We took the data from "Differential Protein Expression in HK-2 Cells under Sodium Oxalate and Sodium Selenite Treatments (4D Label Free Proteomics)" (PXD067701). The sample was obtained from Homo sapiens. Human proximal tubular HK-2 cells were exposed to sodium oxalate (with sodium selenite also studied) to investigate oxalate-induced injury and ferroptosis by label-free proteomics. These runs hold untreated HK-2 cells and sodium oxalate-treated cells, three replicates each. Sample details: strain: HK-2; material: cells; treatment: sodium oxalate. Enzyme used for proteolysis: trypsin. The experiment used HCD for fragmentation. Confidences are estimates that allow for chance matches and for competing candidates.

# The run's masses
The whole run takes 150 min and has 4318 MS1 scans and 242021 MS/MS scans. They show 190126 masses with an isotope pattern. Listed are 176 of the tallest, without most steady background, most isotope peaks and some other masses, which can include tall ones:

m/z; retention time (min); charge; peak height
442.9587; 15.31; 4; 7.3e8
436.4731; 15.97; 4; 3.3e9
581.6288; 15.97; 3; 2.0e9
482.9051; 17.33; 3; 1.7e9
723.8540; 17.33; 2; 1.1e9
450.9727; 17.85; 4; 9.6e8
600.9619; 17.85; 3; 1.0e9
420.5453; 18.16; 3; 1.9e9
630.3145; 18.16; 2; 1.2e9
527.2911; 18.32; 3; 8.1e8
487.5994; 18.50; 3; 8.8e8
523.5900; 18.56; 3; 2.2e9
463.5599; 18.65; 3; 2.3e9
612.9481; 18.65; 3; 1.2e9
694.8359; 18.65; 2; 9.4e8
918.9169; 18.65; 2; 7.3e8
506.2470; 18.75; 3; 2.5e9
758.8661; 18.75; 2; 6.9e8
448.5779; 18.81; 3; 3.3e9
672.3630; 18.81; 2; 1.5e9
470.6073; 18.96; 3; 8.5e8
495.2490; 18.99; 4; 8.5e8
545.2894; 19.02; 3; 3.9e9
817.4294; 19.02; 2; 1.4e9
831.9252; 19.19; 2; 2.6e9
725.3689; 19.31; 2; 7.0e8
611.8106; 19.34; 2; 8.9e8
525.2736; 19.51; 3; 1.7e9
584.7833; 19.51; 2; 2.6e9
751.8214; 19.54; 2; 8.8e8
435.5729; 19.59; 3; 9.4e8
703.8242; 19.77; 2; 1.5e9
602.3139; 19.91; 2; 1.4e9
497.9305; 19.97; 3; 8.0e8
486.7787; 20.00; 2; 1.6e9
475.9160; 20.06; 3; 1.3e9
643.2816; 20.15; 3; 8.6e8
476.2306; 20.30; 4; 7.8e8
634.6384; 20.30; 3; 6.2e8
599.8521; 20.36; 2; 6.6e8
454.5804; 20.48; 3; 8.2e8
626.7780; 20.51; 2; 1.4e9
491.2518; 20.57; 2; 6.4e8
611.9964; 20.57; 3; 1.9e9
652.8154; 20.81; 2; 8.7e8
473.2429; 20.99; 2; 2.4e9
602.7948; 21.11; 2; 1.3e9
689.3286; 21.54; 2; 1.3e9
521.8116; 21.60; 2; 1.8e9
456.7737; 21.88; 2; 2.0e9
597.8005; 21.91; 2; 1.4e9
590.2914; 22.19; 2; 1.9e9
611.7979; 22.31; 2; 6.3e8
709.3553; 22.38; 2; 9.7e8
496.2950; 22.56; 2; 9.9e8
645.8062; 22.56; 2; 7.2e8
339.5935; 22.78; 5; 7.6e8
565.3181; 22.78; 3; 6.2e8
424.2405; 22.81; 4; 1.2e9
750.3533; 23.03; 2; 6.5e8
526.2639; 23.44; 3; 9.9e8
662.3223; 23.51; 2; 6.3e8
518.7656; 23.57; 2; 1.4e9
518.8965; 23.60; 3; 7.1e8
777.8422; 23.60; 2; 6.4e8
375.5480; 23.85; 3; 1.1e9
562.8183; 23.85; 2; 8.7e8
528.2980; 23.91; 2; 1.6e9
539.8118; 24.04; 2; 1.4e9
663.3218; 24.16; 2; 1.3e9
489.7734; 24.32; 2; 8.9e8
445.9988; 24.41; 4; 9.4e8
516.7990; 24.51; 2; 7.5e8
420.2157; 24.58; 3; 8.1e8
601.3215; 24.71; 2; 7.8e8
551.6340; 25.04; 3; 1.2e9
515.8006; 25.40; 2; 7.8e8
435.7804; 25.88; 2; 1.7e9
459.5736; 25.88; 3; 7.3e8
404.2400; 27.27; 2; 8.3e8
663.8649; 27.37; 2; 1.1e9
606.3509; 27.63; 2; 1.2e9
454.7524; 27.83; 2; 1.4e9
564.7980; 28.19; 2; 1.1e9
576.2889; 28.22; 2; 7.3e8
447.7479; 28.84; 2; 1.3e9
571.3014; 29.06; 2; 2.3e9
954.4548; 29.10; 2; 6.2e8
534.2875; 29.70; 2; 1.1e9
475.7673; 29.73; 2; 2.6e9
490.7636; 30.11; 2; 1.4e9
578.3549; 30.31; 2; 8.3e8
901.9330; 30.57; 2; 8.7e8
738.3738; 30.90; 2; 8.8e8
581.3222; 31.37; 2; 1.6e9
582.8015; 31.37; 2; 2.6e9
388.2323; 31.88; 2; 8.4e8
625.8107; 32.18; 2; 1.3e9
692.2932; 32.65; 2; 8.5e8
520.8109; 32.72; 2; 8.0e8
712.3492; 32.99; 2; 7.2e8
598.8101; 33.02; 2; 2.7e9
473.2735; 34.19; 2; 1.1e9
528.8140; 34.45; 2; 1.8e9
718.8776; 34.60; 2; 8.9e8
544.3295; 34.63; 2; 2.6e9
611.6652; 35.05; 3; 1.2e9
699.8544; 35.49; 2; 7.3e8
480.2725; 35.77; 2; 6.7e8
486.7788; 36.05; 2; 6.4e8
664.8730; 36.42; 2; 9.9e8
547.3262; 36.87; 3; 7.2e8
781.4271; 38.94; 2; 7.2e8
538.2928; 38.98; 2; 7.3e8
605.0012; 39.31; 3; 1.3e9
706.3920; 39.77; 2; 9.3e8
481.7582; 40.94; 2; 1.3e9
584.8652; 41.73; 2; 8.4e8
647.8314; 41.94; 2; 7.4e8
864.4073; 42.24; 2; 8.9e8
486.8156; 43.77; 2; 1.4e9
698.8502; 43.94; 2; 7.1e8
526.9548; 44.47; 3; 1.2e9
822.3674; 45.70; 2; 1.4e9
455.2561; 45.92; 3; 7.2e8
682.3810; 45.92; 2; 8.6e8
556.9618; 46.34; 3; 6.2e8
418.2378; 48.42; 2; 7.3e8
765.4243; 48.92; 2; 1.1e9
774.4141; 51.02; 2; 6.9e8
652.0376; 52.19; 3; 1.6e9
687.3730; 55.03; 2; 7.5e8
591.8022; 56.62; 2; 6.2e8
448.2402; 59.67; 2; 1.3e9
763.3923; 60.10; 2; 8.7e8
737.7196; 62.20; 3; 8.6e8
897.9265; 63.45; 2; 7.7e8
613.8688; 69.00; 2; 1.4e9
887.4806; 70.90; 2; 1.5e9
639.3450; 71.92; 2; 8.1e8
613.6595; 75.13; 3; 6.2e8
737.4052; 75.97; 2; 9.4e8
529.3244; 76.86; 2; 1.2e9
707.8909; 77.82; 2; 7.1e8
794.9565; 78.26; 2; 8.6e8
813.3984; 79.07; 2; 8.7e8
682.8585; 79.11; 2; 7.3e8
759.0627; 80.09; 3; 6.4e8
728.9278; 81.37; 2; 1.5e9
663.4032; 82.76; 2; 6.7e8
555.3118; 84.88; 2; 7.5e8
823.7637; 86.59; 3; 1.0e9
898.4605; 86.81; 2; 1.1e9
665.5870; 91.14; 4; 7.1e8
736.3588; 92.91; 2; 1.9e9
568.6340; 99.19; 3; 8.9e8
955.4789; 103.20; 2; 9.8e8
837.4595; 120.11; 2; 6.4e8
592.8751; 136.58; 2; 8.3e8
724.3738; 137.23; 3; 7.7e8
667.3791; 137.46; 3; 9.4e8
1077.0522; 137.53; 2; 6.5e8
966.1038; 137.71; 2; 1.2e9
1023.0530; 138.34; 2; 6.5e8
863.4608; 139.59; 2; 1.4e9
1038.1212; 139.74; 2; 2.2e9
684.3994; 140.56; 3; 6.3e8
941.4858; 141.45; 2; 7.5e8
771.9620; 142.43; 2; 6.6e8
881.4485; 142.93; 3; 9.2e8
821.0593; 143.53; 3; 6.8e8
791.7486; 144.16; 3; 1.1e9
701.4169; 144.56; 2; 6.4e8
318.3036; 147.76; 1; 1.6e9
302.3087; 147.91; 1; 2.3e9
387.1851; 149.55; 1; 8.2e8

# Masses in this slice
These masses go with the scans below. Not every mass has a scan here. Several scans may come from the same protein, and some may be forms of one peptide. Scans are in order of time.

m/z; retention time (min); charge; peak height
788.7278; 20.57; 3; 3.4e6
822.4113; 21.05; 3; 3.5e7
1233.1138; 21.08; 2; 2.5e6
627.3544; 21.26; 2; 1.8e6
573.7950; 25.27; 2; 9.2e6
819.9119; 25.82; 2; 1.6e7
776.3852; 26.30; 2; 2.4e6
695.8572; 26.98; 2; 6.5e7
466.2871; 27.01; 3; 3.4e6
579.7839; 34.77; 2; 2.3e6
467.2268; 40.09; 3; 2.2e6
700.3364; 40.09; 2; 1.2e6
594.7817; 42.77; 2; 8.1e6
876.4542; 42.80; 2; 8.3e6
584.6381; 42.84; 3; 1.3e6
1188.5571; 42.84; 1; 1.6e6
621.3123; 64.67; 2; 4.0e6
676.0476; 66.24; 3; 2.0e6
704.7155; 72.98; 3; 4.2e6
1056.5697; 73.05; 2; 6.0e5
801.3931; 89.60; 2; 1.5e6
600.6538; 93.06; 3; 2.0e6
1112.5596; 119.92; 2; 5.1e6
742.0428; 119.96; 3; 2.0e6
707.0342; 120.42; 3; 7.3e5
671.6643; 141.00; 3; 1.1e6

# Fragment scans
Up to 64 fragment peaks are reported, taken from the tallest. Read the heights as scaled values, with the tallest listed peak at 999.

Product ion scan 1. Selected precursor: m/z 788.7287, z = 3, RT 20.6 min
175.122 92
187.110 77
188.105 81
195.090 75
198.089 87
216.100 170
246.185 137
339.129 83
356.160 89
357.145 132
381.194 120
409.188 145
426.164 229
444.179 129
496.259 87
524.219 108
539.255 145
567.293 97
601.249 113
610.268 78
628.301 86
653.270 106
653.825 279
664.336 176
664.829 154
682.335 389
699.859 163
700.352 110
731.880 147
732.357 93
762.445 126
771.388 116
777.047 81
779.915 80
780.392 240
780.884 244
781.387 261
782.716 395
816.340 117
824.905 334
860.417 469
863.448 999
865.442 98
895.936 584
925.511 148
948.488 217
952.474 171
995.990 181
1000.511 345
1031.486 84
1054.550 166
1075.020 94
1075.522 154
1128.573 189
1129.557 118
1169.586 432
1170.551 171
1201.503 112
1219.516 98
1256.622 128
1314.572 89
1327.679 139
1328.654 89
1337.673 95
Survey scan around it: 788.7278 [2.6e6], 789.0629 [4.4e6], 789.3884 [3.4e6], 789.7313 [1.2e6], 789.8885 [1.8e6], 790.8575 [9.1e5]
Labelled peaks:
ion	m/z
y1 +R	175.122
y4 +ASY	496.259
y5 +A	567.293
y8 +PQA	863.448
y9 +H	1000.511
y10 +Q	1128.573
y11 +Q	1256.622
y12 +A	1327.679
y12²⁺	664.336
y13²⁺ +A	699.859
y14²⁺ +Y	781.387
y15²⁺ +S	824.905
y16²⁺ +A	860.417
y17²⁺ +A	895.936
y18²⁺ +L	952.474
y19²⁺ +S	995.990
y21²⁺ +SA	1075.020
b2 +QS	216.100
b2-H2O	198.089
b4-H2O	356.160
b4-NH3	357.145
b5-NH3	444.179
b7-NH3	628.301
a2	188.105
parent-H2O³⁺	782.716
y21²⁺ 13C	1075.522
Peptide call: QSSASLAASYAAQQHPQAAASYR
How sure: very high
Source protein: RNA-binding protein 14 (RBM14, Q96PK6)

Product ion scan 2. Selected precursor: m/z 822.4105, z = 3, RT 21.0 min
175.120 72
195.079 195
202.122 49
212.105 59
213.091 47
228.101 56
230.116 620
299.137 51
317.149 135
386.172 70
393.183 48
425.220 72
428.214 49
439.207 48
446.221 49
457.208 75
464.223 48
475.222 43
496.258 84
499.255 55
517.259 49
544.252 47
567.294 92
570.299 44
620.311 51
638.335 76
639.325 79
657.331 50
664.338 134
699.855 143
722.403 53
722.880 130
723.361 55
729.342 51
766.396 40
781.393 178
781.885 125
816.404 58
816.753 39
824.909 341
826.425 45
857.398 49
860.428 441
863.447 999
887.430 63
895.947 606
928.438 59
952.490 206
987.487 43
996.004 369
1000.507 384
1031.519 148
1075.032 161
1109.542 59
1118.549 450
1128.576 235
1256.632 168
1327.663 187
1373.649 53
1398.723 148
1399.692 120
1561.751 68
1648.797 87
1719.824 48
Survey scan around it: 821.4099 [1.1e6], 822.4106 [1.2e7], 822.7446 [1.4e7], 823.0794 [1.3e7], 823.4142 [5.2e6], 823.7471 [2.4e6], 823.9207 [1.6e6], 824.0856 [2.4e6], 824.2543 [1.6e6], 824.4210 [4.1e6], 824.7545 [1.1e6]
Relative to scan 1, the neutral mass is about 101.05 Da heavier. Shared peaks include that scan's y13²⁺, y14²⁺, y15²⁺, y16²⁺, y17²⁺, y18²⁺, y19²⁺ and y21²⁺. Moved by the same mass: that scan's b2 to 317.149 (b3 here).
Labelled peaks:
ion	m/z
y1 +R	175.120
y3 +SY	425.220
y4 +A	496.258
y5 +A	567.294
y6 +A	638.335
y7 +Q	766.396
y8 +P	863.447
y9 +H	1000.507
y10 +Q	1128.576
y11 +Q	1256.632
y12 +A	1327.663
y12²⁺	664.338
y13 +A	1398.723
y13²⁺	699.855
y14 +Y	1561.751
y14²⁺	781.393
y15 +S	1648.797
y15²⁺	824.909
y16 +A	1719.824
y16²⁺	860.428
y17²⁺ +A	895.947
y18²⁺ +L	952.490
y19²⁺ +S	996.004
y20²⁺ +A	1031.519
y21²⁺ +S	1075.032
y22²⁺ +S	1118.549
b2 +TQ	230.116
b3 +S	317.149
b5 +SA	475.222
y6-H2O	620.311
y17-NH3²⁺	887.430
y19-NH3²⁺	987.487
y22-H2O²⁺	1109.542
b2-H2O	212.105
b2-NH3	213.091
b3-H2O	299.137
b4-H2O	386.172
b5-H2O	457.208
b6-H2O	544.252
b7-H2O	657.331
b8-NH3	729.342
a2	202.122
parent-H2O³⁺	816.404
internal AASY	393.183
Peptide call: TQSSASLAASYAAQQHPQAAASYR
How sure: very high
Source protein: RNA-binding protein 14 (RBM14, Q96PK6)

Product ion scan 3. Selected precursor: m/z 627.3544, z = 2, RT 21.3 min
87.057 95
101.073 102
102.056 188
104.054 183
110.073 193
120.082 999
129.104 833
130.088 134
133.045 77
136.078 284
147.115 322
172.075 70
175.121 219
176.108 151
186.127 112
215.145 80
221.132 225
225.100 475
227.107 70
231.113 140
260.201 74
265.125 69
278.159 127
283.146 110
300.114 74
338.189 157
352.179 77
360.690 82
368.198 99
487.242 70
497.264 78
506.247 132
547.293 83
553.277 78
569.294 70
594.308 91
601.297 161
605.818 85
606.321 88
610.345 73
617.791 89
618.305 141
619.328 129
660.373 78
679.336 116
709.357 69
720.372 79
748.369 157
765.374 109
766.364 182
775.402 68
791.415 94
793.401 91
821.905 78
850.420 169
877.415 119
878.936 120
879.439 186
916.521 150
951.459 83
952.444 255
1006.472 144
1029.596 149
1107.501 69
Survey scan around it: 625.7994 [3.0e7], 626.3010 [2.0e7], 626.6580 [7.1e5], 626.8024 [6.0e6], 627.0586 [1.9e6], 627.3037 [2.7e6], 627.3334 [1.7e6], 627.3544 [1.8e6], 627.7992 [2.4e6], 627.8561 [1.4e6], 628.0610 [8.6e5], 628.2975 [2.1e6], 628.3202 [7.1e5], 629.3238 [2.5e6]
Labelled peaks:
ion	m/z
y1 +K	147.115
y2 +L	260.201
y8	916.521
y9 +L	1029.596
b2 +SH	225.100
b3 +L	338.189
y1-H2O	129.104
y1-NH3	130.088
Imm-N	87.057
Imm-Q	101.073
Imm-E	102.056
Imm-H	110.073
Peptide call: SHLTAQLNELK
How sure: low
Source protein: Inositol 1,4,5-trisphosphate-gated calcium channel ITPR3 (ITPR3, Q14573), if the peptide is right

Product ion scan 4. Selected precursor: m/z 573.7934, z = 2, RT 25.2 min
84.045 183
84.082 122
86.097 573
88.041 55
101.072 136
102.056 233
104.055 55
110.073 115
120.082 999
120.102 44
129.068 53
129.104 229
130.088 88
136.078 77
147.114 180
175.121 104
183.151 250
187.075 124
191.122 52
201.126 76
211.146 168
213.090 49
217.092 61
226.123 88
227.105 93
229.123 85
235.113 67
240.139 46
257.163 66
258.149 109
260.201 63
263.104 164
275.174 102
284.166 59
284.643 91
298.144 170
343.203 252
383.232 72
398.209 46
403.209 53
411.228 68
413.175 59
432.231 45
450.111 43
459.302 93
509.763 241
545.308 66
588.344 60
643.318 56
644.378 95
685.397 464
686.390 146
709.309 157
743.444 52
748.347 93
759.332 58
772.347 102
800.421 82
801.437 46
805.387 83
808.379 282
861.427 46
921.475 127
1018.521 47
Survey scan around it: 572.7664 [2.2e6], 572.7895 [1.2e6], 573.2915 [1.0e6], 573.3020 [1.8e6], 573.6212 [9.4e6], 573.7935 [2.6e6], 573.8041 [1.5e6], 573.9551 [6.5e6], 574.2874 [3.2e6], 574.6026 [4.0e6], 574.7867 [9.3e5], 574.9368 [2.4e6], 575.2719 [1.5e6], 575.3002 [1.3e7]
Labelled peaks:
ion	m/z
y1 +K	147.114
y2 +I	260.201
y5 +C(+57.02)C(+57.02)E	709.309
y6 +V	808.379
y7 +L	921.475
y8 +P	1018.521
y8²⁺	509.763
b2 +GA	129.068
b3 +P	226.123
y1-H2O	129.104
y1-NH3	130.088
a2	101.072
internal PLVC(+57.02)C(+57.02)E	759.332
Imm-E-H2O	84.045
Imm-K-NH3	84.082
Imm-L/I	86.097
Imm-E	102.056
Peptide call: GAPLVC(+57.02)C(+57.02)EIK
How sure: very high
Source protein: Fatty acid CoA ligase Acsl3 (ACSL3, O95573)

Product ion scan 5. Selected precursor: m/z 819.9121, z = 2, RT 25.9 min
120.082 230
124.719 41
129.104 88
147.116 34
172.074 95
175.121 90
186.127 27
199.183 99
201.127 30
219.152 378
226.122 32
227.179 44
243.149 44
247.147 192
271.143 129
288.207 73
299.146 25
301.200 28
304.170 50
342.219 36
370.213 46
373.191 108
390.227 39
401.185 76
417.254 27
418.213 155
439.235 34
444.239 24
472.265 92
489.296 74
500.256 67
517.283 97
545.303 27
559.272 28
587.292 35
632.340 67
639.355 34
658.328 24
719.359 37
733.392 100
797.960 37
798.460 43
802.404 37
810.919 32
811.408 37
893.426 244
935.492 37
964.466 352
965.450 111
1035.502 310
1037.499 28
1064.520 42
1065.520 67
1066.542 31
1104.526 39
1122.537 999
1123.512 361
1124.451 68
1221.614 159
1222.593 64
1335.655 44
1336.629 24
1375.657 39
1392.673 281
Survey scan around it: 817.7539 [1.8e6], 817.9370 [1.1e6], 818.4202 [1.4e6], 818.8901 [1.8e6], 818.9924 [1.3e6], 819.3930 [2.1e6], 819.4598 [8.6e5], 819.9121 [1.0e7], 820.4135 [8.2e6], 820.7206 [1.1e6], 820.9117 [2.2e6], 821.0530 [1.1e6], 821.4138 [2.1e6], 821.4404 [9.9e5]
Labelled peaks:
ion	m/z
y1 +R	175.121
y2 +L	288.207
y3 +E	417.254
y5 +SQ	632.340
y6 +T	733.392
y7 +C(+57.02)	893.426
y8 +A	964.466
y9 +A	1035.502
y10 +S	1122.537
y11 +V	1221.614
y12 +N	1335.655
y13 +G	1392.673
b2 +FV	247.147
b3 +G	304.170
b4 +N	418.213
b5 +V	517.283
y10-H2O	1104.526
b4-NH3	401.185
b5-NH3	500.256
b6-NH3	587.292
b7-NH3	658.328
a2	219.152
internal GN	172.074
internal VGN	271.143
internal VGNV	370.213
Imm-F	120.082
Peptide call: FVGNVSAAC(+57.02)TSQELR
How sure: very high
Source protein: RNA-binding protein 14 (RBM14, Q96PK6)

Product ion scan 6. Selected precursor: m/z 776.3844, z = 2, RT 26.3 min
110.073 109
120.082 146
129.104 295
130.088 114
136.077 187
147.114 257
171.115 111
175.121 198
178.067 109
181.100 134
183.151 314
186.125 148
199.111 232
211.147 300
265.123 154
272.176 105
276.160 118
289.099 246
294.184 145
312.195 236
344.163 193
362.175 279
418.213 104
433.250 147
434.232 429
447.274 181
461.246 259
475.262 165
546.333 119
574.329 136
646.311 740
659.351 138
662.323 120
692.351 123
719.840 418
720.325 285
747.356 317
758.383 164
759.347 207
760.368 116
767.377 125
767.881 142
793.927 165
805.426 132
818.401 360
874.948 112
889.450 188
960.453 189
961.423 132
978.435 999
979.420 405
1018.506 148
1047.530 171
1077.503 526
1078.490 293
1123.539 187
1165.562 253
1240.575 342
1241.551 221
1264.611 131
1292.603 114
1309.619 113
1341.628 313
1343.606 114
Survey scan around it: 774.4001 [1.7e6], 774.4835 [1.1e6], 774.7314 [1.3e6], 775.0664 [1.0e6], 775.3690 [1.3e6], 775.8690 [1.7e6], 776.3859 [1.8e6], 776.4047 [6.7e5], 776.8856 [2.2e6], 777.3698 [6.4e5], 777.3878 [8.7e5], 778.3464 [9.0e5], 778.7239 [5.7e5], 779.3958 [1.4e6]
Labelled peaks:
ion	m/z
y1 +K	147.114
y2 +E	276.160
y4 +GT	434.232
y6 +PD	646.311
y7 +T	747.356
y8 +A	818.401
y9 +C(+57.02)	978.435
y10 +V	1077.503
y11 +Y	1240.575
y12 +T	1341.628
y13²⁺ +P	719.840
b2 +LP	211.147
b3 +T	312.195
b4 +Y	475.262
b5 +V	574.329
y1-H2O	129.104
y1-NH3	130.088
y9-NH3	961.423
b3-H2O	294.184
a2	183.151
a5	546.333
parent-H2O²⁺	767.377
parent-NH3²⁺	767.881
internal PT-CO	171.115
internal PT-H2O	181.100
internal PT	199.111
internal TY	265.123
internal PTY-H2O	344.163
internal PTY	362.175
internal PTYV	461.246
Imm-Y	136.077
Peptide call: LPTYVC(+57.02)ATPDGTEK
How sure: very high
Source protein: Hexokinase-2 (HK2, P52789)

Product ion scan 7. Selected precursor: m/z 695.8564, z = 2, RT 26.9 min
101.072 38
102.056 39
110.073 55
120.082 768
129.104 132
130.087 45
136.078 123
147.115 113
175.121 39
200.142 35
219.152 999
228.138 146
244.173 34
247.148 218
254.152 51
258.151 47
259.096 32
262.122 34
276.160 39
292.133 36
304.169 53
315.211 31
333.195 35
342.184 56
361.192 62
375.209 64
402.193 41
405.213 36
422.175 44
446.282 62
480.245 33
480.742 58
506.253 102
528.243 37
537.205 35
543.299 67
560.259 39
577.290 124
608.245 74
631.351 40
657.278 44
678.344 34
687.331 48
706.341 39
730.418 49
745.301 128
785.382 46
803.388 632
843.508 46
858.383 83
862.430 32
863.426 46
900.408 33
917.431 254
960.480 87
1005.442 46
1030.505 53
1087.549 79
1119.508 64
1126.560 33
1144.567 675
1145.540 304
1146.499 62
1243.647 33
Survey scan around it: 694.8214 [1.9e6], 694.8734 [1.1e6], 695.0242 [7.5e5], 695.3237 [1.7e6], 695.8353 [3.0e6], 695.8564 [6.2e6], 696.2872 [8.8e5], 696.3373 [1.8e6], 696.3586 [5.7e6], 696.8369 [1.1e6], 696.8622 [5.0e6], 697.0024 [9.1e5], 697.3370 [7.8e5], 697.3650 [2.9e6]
Labelled peaks:
ion	m/z
y1 +K	147.115
y2 +E	276.160
y4 +TE	506.253
y5 +A	577.290
y6 +E	706.341
y7 +P	803.388
y7²⁺	402.193
y8 +N	917.431
y9 +L	1030.505
y10 +G	1087.549
y11 +G	1144.567
y12 +V	1243.647
b2 +FV	247.148
b3 +G	304.169
b4 +G	361.192
y1-H2O	129.104
y1-NH3	130.087
y2-H2O	258.151
y5-NH3	560.259
y7-H2O	785.382
y8-NH3	900.408
y11-H2O	1126.560
a2	219.152
a4	333.195
internal LN-CO	200.142
internal LN	228.138
internal EE	259.096
internal GGLN	342.184
internal PEATEE	657.278
Imm-E	102.056
Imm-F	120.082
Peptide call: FVGGLNPEATEEK
How sure: very high
Source protein: a variant or close relative of Heterogeneous nuclear ribonucleoprotein A/B (HNRNPAB, Q99729)

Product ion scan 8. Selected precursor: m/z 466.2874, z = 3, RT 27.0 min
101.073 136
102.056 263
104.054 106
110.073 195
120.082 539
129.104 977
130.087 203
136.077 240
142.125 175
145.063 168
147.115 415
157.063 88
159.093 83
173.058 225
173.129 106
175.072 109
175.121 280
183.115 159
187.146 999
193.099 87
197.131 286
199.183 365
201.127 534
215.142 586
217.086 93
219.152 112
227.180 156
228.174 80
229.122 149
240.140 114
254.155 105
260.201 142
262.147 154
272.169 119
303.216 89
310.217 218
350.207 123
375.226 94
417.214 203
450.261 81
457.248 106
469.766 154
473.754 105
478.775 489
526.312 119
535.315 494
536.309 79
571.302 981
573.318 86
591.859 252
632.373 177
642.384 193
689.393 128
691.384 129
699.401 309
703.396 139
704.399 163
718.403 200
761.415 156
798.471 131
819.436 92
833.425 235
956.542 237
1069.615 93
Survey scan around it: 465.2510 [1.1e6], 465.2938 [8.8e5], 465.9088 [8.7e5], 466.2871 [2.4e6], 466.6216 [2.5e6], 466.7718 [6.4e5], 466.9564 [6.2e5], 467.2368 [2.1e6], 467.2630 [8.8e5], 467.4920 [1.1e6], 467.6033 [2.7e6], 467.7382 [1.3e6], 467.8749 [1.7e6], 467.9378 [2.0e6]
Labelled peaks:
ion	m/z
y1 +R	175.121
y5	571.302
y6 +K	699.401
y6²⁺	350.207
y7 +V	798.471
y8²⁺ +T	450.261
y9 +G	956.542
y9²⁺	478.775
y10 +L	1069.615
y10²⁺	535.315
y11²⁺ +I	591.859
y12²⁺ +T	642.384
b2 +IT	215.142
y9-H2O²⁺	469.766
y10-H2O²⁺	526.312
b2-H2O	197.131
b3-H2O	310.217
a2	187.146
internal TV-CO	173.129
internal TV-H2O	183.115
internal IL-CO	199.183
internal TV	201.127
internal IL	227.180
internal VK	228.174
Peptide call: ITILGTVKPNANR
How sure: very high
Source protein: Galectin-3 (LGALS3, P17931)

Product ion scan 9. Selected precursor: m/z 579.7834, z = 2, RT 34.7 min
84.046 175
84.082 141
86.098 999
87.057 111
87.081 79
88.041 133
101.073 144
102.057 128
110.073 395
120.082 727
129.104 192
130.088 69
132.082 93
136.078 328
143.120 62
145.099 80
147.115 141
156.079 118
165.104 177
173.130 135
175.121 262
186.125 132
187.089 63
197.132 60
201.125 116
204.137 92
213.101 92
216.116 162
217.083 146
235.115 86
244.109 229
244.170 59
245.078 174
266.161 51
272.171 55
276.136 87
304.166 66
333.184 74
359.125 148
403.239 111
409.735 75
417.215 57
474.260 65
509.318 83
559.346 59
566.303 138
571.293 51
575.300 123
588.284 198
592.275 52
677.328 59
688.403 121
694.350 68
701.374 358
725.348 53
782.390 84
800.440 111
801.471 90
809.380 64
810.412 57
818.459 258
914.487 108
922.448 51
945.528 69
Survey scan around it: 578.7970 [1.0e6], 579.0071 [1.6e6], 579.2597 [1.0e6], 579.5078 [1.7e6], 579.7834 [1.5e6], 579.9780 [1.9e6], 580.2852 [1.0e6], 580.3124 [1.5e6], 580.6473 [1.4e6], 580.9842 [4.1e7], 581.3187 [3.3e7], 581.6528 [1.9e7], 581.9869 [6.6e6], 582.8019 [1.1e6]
Labelled peaks:
ion	m/z
y1 +R	175.121
y4 +SYY	588.284
y5 +L	701.374
y6 +V	800.440
y7 +N	914.487
b2 +DE	245.078
b3 +N	359.125
a1	88.041
a2	217.083
Imm-E-H2O	84.046
Imm-L/I	86.098
Imm-N	87.057
Imm-E	102.057
Imm-Y	136.078
Peptide call: DENVLSYYR
How sure: very high
Source protein: Inositol 1,4,5-trisphosphate-gated calcium channel ITPR3 (ITPR3, Q14573)

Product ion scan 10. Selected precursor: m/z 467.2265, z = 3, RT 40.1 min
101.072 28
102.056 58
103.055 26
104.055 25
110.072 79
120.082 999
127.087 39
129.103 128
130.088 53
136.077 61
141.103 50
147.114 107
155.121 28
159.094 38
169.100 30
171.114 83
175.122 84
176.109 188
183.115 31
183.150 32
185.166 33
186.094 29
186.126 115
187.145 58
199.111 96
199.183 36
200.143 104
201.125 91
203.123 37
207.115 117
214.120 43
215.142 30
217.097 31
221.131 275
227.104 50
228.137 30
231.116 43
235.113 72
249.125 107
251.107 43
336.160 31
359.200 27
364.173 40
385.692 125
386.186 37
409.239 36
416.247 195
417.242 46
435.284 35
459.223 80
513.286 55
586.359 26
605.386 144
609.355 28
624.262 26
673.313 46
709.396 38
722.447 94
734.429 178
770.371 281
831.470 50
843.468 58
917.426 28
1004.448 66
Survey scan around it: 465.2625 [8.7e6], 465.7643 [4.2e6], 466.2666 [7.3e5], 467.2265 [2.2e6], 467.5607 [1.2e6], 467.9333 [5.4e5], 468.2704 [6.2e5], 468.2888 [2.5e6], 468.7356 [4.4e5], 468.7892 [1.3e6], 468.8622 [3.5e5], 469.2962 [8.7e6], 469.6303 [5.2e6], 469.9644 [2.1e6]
Labelled peaks:
ion	m/z
y1 +K	147.114
y4 +HQT	513.286
y5 +C(+57.02)	673.313
y6 +P	770.371
y6²⁺	385.692
y7 +F	917.426
y7²⁺	459.223
b2 +FT	249.125
y1-H2O	129.103
y1-NH3	130.088
y3-NH3	359.200
b2-H2O	231.116
a2	221.131
internal TFS	336.160
internal PC(+57.02)HQT	624.262
Imm-Q	101.072
Imm-H	110.072
Imm-F	120.082
Peptide call: FTFSFPC(+57.02)HQTK
How sure: very high
Source protein: Hexokinase-2 (HK2, P52789)

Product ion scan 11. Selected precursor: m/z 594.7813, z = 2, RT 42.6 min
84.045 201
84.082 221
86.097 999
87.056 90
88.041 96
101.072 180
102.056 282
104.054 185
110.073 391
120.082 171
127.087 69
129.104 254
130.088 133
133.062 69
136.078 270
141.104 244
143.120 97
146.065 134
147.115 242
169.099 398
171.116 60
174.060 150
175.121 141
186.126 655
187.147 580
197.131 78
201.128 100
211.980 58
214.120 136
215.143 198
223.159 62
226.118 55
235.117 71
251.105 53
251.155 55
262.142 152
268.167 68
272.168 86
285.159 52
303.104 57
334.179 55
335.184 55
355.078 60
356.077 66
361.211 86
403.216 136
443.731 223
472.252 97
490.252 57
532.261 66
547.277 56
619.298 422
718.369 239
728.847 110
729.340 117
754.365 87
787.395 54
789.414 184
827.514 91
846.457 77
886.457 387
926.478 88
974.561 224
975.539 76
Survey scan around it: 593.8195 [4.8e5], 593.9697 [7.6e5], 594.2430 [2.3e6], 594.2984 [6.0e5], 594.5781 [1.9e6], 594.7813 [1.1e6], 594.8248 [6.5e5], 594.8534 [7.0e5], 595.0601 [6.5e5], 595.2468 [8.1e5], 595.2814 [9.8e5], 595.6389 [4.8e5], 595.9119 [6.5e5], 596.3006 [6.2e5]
Labelled peaks:
ion	m/z
y1 +R	175.121
y3 +PM	403.216
y4 +E	532.261
y5 +S	619.298
y6 +V	718.369
y8 +PA	886.457
y8²⁺	443.731
b1 +(+42.01)-M	174.060
b2 +E	303.104
a1	146.065
Imm-E-H2O	84.045
Imm-E	102.056
Imm-M	104.054
Peptide call: (+42.01)-MEPAVSEPMR
How sure: very high
Source protein: Sterol-4-alpha-carboxylate 3-dehydrogenase, decarboxylating (NSDHL, Q15738)

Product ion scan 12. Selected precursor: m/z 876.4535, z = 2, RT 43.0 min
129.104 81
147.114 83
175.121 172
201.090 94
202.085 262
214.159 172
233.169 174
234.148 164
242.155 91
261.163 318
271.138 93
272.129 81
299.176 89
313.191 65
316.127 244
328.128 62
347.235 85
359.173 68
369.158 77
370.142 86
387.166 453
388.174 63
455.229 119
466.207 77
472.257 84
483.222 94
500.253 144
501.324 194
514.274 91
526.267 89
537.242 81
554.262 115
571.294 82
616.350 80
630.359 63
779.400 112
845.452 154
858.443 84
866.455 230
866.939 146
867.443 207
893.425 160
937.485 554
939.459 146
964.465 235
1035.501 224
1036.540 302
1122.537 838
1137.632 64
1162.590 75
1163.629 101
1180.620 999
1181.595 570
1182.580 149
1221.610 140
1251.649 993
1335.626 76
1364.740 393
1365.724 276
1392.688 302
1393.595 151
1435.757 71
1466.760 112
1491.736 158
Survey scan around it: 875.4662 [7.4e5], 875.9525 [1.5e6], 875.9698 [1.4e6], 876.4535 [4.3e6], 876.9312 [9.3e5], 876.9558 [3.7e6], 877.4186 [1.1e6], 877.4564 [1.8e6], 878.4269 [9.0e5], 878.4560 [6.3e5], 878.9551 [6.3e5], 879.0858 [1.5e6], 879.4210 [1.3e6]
Compared with scan 5, this peptide measures about 113.08 Da heavier. Recurring here: that scan's y1, y7, y8, y9, y10, y11 and y13. Shifted by that mass: that scan's b5 to 630.359 (b6 here).
Labelled peaks:
ion	m/z
y1 +R	175.121
y7	893.425
y8 +A	964.465
y9 +A	1035.501
y10 +S	1122.537
y11 +V	1221.610
y13 +GN	1392.688
y14 +V	1491.736
b2 +IF	261.163
b6	630.359
b5-NH3	514.274
a2	233.169
parent-H2O²⁺	867.443
Peptide call: IFVGNVSAAC(+57.02)TSQELR
How sure: very high
Source protein: RNA-binding protein 14 (RBM14, Q96PK6)

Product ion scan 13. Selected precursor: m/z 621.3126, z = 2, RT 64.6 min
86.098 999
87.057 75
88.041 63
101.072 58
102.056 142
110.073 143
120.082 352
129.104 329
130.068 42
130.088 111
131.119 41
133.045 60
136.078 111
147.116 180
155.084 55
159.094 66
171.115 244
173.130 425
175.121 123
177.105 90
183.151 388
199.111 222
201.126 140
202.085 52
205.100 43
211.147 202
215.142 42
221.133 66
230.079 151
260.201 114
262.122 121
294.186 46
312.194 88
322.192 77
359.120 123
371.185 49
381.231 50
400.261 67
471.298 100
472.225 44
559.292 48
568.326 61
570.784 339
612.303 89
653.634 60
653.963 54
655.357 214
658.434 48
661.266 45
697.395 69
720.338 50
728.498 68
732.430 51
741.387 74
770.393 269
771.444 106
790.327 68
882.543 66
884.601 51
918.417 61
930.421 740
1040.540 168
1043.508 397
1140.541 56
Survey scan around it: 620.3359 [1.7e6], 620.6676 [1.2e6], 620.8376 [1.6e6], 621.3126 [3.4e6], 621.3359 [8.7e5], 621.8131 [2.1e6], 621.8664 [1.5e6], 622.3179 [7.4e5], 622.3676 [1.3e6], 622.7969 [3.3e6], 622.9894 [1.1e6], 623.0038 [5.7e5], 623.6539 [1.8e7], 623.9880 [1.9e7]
Labelled peaks:
ion	m/z
y1 +R	175.121
y2 +F	322.192
y4 +FV	568.326
y5 +S	655.357
y6 +D	770.393
y7 +C(+57.02)	930.421
y8 +L	1043.508
y9 +P	1140.541
y9²⁺	570.784
b2 +TP	199.111
b3 +L	312.194
b4 +C(+57.02)	472.225
b3-H2O	294.186
a2	171.115
parent-H2O²⁺	612.303
internal PL-CO	183.151
internal PL	211.147
Imm-L/I	86.098
Imm-D	88.041
Imm-F	120.082
Imm-C(cam)	133.045
Peptide call: TPLC(+57.02)DSFVFR
How sure: very high
Source protein: Fatty acid CoA ligase Acsl3 (ACSL3, O95573)

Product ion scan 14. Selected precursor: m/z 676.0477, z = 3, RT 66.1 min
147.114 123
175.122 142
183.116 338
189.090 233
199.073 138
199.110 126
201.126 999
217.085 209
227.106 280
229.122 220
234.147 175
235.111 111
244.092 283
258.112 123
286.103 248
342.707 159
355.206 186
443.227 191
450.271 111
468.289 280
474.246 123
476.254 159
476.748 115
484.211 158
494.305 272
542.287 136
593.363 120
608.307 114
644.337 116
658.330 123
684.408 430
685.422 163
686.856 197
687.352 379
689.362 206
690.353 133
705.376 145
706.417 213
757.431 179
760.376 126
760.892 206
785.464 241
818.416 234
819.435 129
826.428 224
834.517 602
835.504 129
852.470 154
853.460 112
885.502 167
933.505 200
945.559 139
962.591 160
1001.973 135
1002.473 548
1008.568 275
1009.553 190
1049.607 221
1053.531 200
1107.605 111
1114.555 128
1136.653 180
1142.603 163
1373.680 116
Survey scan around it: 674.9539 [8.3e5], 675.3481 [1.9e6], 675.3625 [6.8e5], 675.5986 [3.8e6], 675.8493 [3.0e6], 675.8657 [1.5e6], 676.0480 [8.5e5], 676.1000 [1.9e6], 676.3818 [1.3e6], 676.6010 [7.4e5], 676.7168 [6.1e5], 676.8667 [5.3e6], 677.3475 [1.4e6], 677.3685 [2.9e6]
Labelled peaks:
ion	m/z
y1 +K	147.114
y7	684.408
y7²⁺	342.707
y8 +T	785.464
b7	644.337
b8 +I	757.431
b9 +Q	885.502
b12 +EGA	1142.603
b11-H2O	1053.531
Peptide call: LPGYVGGIQEGAVTPAGVVNK
How sure: moderate
Source protein: 7-dehydrocholesterol reductase (DHCR7, Q9UBM7), if the peptide is right

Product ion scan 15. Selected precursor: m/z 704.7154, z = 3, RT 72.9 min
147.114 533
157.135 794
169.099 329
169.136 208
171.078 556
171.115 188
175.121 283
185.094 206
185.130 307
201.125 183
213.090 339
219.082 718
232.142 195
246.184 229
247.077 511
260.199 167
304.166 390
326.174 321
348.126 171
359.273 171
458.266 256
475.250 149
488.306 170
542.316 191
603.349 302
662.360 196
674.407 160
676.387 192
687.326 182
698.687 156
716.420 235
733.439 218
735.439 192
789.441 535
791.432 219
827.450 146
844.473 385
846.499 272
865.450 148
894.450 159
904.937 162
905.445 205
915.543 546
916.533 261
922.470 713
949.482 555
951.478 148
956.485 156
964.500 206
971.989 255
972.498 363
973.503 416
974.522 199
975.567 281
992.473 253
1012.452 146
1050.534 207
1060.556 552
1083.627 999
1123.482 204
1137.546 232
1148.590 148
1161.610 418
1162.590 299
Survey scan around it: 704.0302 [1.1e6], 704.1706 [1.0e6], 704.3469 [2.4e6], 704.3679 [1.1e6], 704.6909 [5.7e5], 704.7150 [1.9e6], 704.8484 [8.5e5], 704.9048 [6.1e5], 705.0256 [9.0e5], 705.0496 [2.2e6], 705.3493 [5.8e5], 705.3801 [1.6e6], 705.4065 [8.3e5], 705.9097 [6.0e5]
Labelled peaks:
ion	m/z
y1 +K	147.114
y2 +V	246.184
y3 +I	359.273
y6 +DSI	674.407
y7 +D	789.441
y8 +C(+57.02)	949.482
y9 +T	1050.534
y10 +S	1137.546
y17²⁺	964.500
b2 +AI	185.130
b7	733.439
b9 +LE	975.567
b7-NH3	716.420
b18-H2O²⁺	974.522
a2	157.135
Peptide call: AILQHLGLESTC(+57.02)DDSIIVK
How sure: very high
Source protein: Hexokinase-2 (HK2, P52789)

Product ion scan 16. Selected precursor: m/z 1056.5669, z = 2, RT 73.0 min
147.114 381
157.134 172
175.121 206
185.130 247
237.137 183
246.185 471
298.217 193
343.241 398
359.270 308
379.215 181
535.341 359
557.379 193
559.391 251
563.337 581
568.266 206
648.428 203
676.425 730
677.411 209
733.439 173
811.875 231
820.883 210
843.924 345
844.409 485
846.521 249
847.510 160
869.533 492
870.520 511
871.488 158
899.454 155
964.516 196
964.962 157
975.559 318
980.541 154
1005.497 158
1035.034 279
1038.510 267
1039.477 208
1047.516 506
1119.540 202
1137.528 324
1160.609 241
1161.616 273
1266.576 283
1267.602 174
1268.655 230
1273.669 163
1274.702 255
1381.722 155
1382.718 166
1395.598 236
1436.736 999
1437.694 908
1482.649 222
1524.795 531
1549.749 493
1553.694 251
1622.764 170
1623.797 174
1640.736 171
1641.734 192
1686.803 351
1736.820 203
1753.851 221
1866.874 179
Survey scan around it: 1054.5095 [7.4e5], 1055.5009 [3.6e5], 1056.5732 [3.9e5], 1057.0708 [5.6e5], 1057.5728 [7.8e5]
The same neutral mass as scan 15, at another charge and at about the same time. The peaks in common include that scan's b2, b7, b9, y1, y2, y3 and y10.
Labelled peaks:
ion	m/z
y1 +K	147.114
y2 +V	246.185
y3 +I	359.270
y5 +SI	559.391
y10	1137.528
y11 +E	1266.576
y14 +LGL	1549.749
y15²⁺ +H	843.924
b2 +AI	185.130
b3 +L	298.217
b5 +QH	563.337
b6 +L	676.425
b7 +G	733.439
b8 +L	846.521
b9 +E	975.559
b15	1640.736
b15²⁺	820.883
b16 +I	1753.851
y10-H2O	1119.540
y16-NH3²⁺	899.454
b15-H2O	1622.764
b15-H2O²⁺	811.875
b16-NH3	1736.820
a2	157.134
a5	535.341
b15 13C	1641.734
Peptide call: AILQHLGLESTC(+57.02)DDSIIVK
How sure: very high
Source protein: Hexokinase-2 (HK2, P52789)

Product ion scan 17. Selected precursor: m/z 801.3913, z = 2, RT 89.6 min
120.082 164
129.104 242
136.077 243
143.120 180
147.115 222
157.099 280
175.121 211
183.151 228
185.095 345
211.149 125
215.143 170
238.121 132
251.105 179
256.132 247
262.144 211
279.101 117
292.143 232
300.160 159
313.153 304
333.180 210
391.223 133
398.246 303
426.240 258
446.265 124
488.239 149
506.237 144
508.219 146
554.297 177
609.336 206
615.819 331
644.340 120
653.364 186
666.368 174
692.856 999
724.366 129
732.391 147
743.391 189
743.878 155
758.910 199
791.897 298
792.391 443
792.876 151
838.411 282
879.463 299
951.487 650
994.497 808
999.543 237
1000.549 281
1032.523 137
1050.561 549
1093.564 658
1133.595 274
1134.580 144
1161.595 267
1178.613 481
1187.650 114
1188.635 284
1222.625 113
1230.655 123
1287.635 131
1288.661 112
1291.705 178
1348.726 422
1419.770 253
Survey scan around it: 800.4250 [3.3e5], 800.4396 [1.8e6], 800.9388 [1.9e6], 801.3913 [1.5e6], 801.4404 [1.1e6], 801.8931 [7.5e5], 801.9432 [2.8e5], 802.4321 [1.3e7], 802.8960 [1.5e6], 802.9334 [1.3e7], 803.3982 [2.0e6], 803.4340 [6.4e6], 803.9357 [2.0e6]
Labelled peaks:
ion	m/z
y1 +K	147.115
y11	1222.625
y13²⁺ +YT	743.878
b2 +DY	279.101
y1-H2O	129.104
a2	251.105
parent-NH3²⁺	792.876
Imm-Y	136.077
Peptide call: DYTGPESYVAQMIK
How sure: very low
Source protein: Inositol 1,4,5-trisphosphate-gated calcium channel ITPR3 (ITPR3, Q14573), if the peptide is right

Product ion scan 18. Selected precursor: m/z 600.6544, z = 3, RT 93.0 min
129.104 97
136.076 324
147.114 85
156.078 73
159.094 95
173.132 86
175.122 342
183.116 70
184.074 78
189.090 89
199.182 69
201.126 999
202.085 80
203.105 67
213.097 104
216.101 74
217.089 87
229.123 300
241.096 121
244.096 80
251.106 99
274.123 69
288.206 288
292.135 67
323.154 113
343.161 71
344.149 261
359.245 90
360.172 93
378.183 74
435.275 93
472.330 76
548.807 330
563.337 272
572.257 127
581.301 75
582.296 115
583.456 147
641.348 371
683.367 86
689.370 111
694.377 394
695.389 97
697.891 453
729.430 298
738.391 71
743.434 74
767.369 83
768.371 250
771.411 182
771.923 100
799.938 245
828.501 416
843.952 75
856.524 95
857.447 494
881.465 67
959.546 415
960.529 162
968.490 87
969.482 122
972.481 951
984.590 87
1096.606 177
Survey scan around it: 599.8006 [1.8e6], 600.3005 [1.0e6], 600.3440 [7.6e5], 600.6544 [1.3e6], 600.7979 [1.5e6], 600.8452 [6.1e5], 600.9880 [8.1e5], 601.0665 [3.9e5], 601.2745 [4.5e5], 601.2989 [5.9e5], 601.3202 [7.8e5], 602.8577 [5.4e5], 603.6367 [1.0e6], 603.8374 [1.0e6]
Labelled peaks:
ion	m/z
y1 +R	175.122
y3 +LA	359.245
y4 +L	472.330
y6 +EQ	729.430
y7 +V	828.501
y8 +M	959.546
y9 +H	1096.606
y9²⁺	548.807
y11²⁺ +GQ	641.348
y12²⁺ +L	697.891
y14²⁺ +GF	799.938
b3 +GGS	202.085
b3-H2O	184.074
b4-H2O	241.096
internal SGF-H2O	274.123
internal SGF	292.135
Peptide call: GGSGFLGQHMVEQLLAR
How sure: very high
Source protein: Sterol-4-alpha-carboxylate 3-dehydrogenase, decarboxylating (NSDHL, Q15738)

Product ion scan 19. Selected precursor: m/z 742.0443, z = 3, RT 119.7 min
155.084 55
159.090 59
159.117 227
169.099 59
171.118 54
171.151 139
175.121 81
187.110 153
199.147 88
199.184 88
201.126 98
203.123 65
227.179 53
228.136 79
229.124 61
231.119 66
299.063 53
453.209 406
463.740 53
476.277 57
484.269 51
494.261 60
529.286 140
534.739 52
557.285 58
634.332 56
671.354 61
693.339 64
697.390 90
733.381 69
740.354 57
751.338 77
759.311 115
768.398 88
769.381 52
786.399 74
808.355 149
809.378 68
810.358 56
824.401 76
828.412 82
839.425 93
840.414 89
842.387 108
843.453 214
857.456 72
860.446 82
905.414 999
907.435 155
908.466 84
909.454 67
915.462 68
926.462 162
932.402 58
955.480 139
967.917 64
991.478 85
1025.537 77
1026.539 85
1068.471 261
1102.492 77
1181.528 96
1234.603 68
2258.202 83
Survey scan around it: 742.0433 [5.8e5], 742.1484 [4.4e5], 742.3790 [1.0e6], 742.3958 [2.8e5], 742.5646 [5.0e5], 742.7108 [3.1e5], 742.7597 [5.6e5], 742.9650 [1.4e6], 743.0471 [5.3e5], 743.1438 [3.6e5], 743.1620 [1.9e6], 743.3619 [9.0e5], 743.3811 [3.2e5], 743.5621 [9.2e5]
Labelled peaks:
ion	m/z
y4	476.277
y6 +C(+57.02)D	751.338
y7 +G	808.355
y8 +P	905.414
y8²⁺	453.209
y9 +Y	1068.471
y9²⁺	534.739
y10 +L	1181.528
b2 +SV	187.110
b8	786.399
b9 +A	857.456
b2-H2O	169.099
b8-H2O	768.398
b8-NH3	769.381
b9-H2O	839.425
b9-NH3	840.414
b10-H2O	926.462
b11-H2O	1025.537
a2	159.117
internal PG	155.084
internal SL	201.126
b11-H2O 13C	1026.539
Peptide call: SVNSLDGLASVLYPGC(+57.02)DTLDK
How sure: high
Source protein: Fatty acid CoA ligase Acsl3 (ACSL3, O95573)

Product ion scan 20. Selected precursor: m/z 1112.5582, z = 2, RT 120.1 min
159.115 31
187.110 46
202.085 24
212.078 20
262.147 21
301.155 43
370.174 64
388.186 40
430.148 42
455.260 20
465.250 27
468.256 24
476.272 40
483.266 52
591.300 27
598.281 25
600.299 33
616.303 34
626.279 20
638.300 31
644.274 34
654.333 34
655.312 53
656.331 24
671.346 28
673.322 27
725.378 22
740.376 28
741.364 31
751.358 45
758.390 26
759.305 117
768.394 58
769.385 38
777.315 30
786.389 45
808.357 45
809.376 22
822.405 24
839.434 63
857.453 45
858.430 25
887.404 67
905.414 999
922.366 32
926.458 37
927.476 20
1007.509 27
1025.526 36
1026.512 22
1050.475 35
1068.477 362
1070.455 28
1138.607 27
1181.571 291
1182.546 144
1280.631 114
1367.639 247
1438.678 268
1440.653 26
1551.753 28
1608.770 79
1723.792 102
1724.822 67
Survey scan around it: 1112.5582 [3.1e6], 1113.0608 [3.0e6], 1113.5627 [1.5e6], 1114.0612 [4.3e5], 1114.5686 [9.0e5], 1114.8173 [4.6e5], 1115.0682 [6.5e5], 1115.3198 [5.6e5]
The same neutral mass as scan 19, at another charge and at about the same time. Recurring here: scan 19's b2, b8, b9, y4, y7, y8 and y9.
Labelled peaks:
ion	m/z
y2 +DK	262.147
y4 +TL	476.272
y5 +D	591.300
y7 +GC(+57.02)	808.357
y8 +P	905.414
y9 +Y	1068.477
y10 +L	1181.571
y11 +V	1280.631
y12 +S	1367.639
y13 +A	1438.678
y14 +L	1551.753
y15 +G	1608.770
y16 +D	1723.792
b2 +SV	187.110
b3 +N	301.155
b4 +S	388.186
b6 +LD	616.303
b7 +G	673.322
b8 +L	786.389
b9 +A	857.453
y8-H2O	887.404
y9-H2O	1050.475
b4-H2O	370.174
b5-H2O	483.266
b6-H2O	598.281
b7-H2O	655.312
b8-H2O	768.394
b8-NH3	769.385
b9-H2O	839.434
b10-H2O	926.458
b11-H2O	1025.526
b11-NH3	1026.512
b12-H2O	1138.607
a2	159.115
internal NS	202.085
internal PGC(+57.02)DTL	644.274
Peptide call: SVNSLDGLASVLYPGC(+57.02)DTLDK
How sure: very high
Source protein: Fatty acid CoA ligase Acsl3 (ACSL3, O95573)

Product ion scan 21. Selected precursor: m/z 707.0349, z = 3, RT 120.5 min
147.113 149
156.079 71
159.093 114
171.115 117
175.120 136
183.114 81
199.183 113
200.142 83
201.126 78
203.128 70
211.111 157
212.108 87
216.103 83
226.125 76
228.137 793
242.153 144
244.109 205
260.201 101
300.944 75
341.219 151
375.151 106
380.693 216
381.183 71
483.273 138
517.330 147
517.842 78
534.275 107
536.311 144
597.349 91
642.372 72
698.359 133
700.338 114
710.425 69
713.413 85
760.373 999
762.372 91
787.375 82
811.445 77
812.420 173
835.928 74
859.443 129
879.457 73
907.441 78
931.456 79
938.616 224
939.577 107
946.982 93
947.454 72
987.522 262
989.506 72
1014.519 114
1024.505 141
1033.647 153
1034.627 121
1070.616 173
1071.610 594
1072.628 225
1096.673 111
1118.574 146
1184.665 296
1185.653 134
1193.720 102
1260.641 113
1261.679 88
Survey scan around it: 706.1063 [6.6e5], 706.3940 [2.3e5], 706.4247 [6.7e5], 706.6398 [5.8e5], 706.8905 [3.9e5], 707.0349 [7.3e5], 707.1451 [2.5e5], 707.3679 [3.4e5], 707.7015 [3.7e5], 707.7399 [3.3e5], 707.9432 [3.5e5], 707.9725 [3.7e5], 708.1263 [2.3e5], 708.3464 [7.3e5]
Labelled peaks:
ion	m/z
y1 +R	175.120
y4 +IMD	534.275
y6 +PE	760.373
y6²⁺	380.693
y7 +V	859.443
b9	987.522
b10 +M	1118.574
b12 +AA	1260.641
internal AAV	242.153
Peptide call: DTSMLKPTLMAAVPEIMDR
How sure: high
Source protein: Fatty acid CoA ligase Acsl3 (ACSL3, O95573)

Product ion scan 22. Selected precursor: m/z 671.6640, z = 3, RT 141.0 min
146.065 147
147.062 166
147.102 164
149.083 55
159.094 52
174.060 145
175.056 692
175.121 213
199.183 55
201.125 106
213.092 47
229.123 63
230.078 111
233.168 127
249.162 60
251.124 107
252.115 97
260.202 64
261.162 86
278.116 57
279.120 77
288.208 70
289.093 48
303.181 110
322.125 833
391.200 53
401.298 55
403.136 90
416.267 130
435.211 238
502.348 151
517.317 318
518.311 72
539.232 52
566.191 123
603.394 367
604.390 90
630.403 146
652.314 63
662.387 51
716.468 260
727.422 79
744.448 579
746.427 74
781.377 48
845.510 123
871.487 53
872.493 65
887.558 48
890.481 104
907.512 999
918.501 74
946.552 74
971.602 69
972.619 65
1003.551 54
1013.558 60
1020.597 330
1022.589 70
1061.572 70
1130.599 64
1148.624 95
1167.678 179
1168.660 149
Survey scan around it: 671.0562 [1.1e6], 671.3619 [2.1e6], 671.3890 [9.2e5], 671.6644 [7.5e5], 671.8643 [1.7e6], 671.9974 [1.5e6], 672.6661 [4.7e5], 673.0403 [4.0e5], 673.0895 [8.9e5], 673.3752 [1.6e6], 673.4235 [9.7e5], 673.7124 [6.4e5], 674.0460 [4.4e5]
Labelled peaks:
ion	m/z
y1 +R	175.121
y2 +L	288.208
y5 +TTL	603.394
y6 +L	716.468
y7 +E	845.510
y8 +T	946.552
y9 +D	1061.572
y10 +S	1148.624
b1 +(+42.01)-M	174.060
b4 +DNY	566.191
y10-H2O	1130.599
a1	146.065
Peptide call: (+42.01)-MDNYADLSDTELTTLLR
How sure: very high
Source protein: Emerin (EMD, P50402)

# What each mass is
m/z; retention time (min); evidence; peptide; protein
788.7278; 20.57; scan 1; QSSASLAASYAAQQHPQAAASYR; RBM14
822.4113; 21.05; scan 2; TQSSASLAASYAAQQHPQAAASYR; RBM14
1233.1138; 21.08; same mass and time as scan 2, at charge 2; TQSSASLAASYAAQQHPQAAASYR; RBM14
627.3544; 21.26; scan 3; SHLTAQLNELK (uncertain); ITPR3, if the peptide is right
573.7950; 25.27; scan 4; GAPLVC(+57.02)C(+57.02)EIK; ACSL3
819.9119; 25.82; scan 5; FVGNVSAAC(+57.02)TSQELR; RBM14
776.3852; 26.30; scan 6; LPTYVC(+57.02)ATPDGTEK; HK2
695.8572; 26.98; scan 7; FVGGLNPEATEEK; a variant or close relative of HNRNPAB
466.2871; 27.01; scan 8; ITILGTVKPNANR; LGALS3
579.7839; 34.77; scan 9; DENVLSYYR; ITPR3
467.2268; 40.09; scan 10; FTFSFPC(+57.02)HQTK; HK2
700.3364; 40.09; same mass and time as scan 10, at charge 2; FTFSFPC(+57.02)HQTK; HK2
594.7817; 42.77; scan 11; (+42.01)-MEPAVSEPMR; NSDHL
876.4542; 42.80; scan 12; IFVGNVSAAC(+57.02)TSQELR; RBM14
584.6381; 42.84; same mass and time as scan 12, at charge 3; IFVGNVSAAC(+57.02)TSQELR; RBM14
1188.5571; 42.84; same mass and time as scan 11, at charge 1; (+42.01)-MEPAVSEPMR; NSDHL
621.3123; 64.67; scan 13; TPLC(+57.02)DSFVFR; ACSL3
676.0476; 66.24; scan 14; LPGYVGGIQEGAVTPAGVVNK (uncertain); DHCR7, if the peptide is right
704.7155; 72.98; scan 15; AILQHLGLESTC(+57.02)DDSIIVK; HK2
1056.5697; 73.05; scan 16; AILQHLGLESTC(+57.02)DDSIIVK; HK2
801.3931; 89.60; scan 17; DYTGPESYVAQMIK (only a guess); ITPR3, if the peptide is right
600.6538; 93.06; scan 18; GGSGFLGQHMVEQLLAR; NSDHL
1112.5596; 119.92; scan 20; SVNSLDGLASVLYPGC(+57.02)DTLDK; ACSL3
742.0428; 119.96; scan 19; SVNSLDGLASVLYPGC(+57.02)DTLDK; ACSL3
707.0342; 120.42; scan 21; DTSMLKPTLMAAVPEIMDR; ACSL3
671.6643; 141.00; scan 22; (+42.01)-MDNYADLSDTELTTLLR; EMD

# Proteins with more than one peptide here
- Scans 1, 2, 5 and 12: 4 peptides of RNA-binding protein 14 (RBM14, Q96PK6). These scans cover residues 81-96 and 518-541 of its 669 residues.
- Scans 4, 13, 19, 20 and 21: 4 peptides of Fatty acid CoA ligase Acsl3 (ACSL3, O95573). These scans cover residues 70-90, 371-389, 426-435 and 498-507 of its 720 residues.
- Scans 6, 10, 15 and 16: 3 peptides of Hexokinase-2 (HK2, P52789). These scans cover residues 152-162, 512-525 and 802-820 of its 917 residues.
- Scans 11 and 18: 2 peptides of Sterol-4-alpha-carboxylate 3-dehydrogenase, decarboxylating (NSDHL, Q15738). These scans cover residues 1-10 and 44-60 of its 373 residues.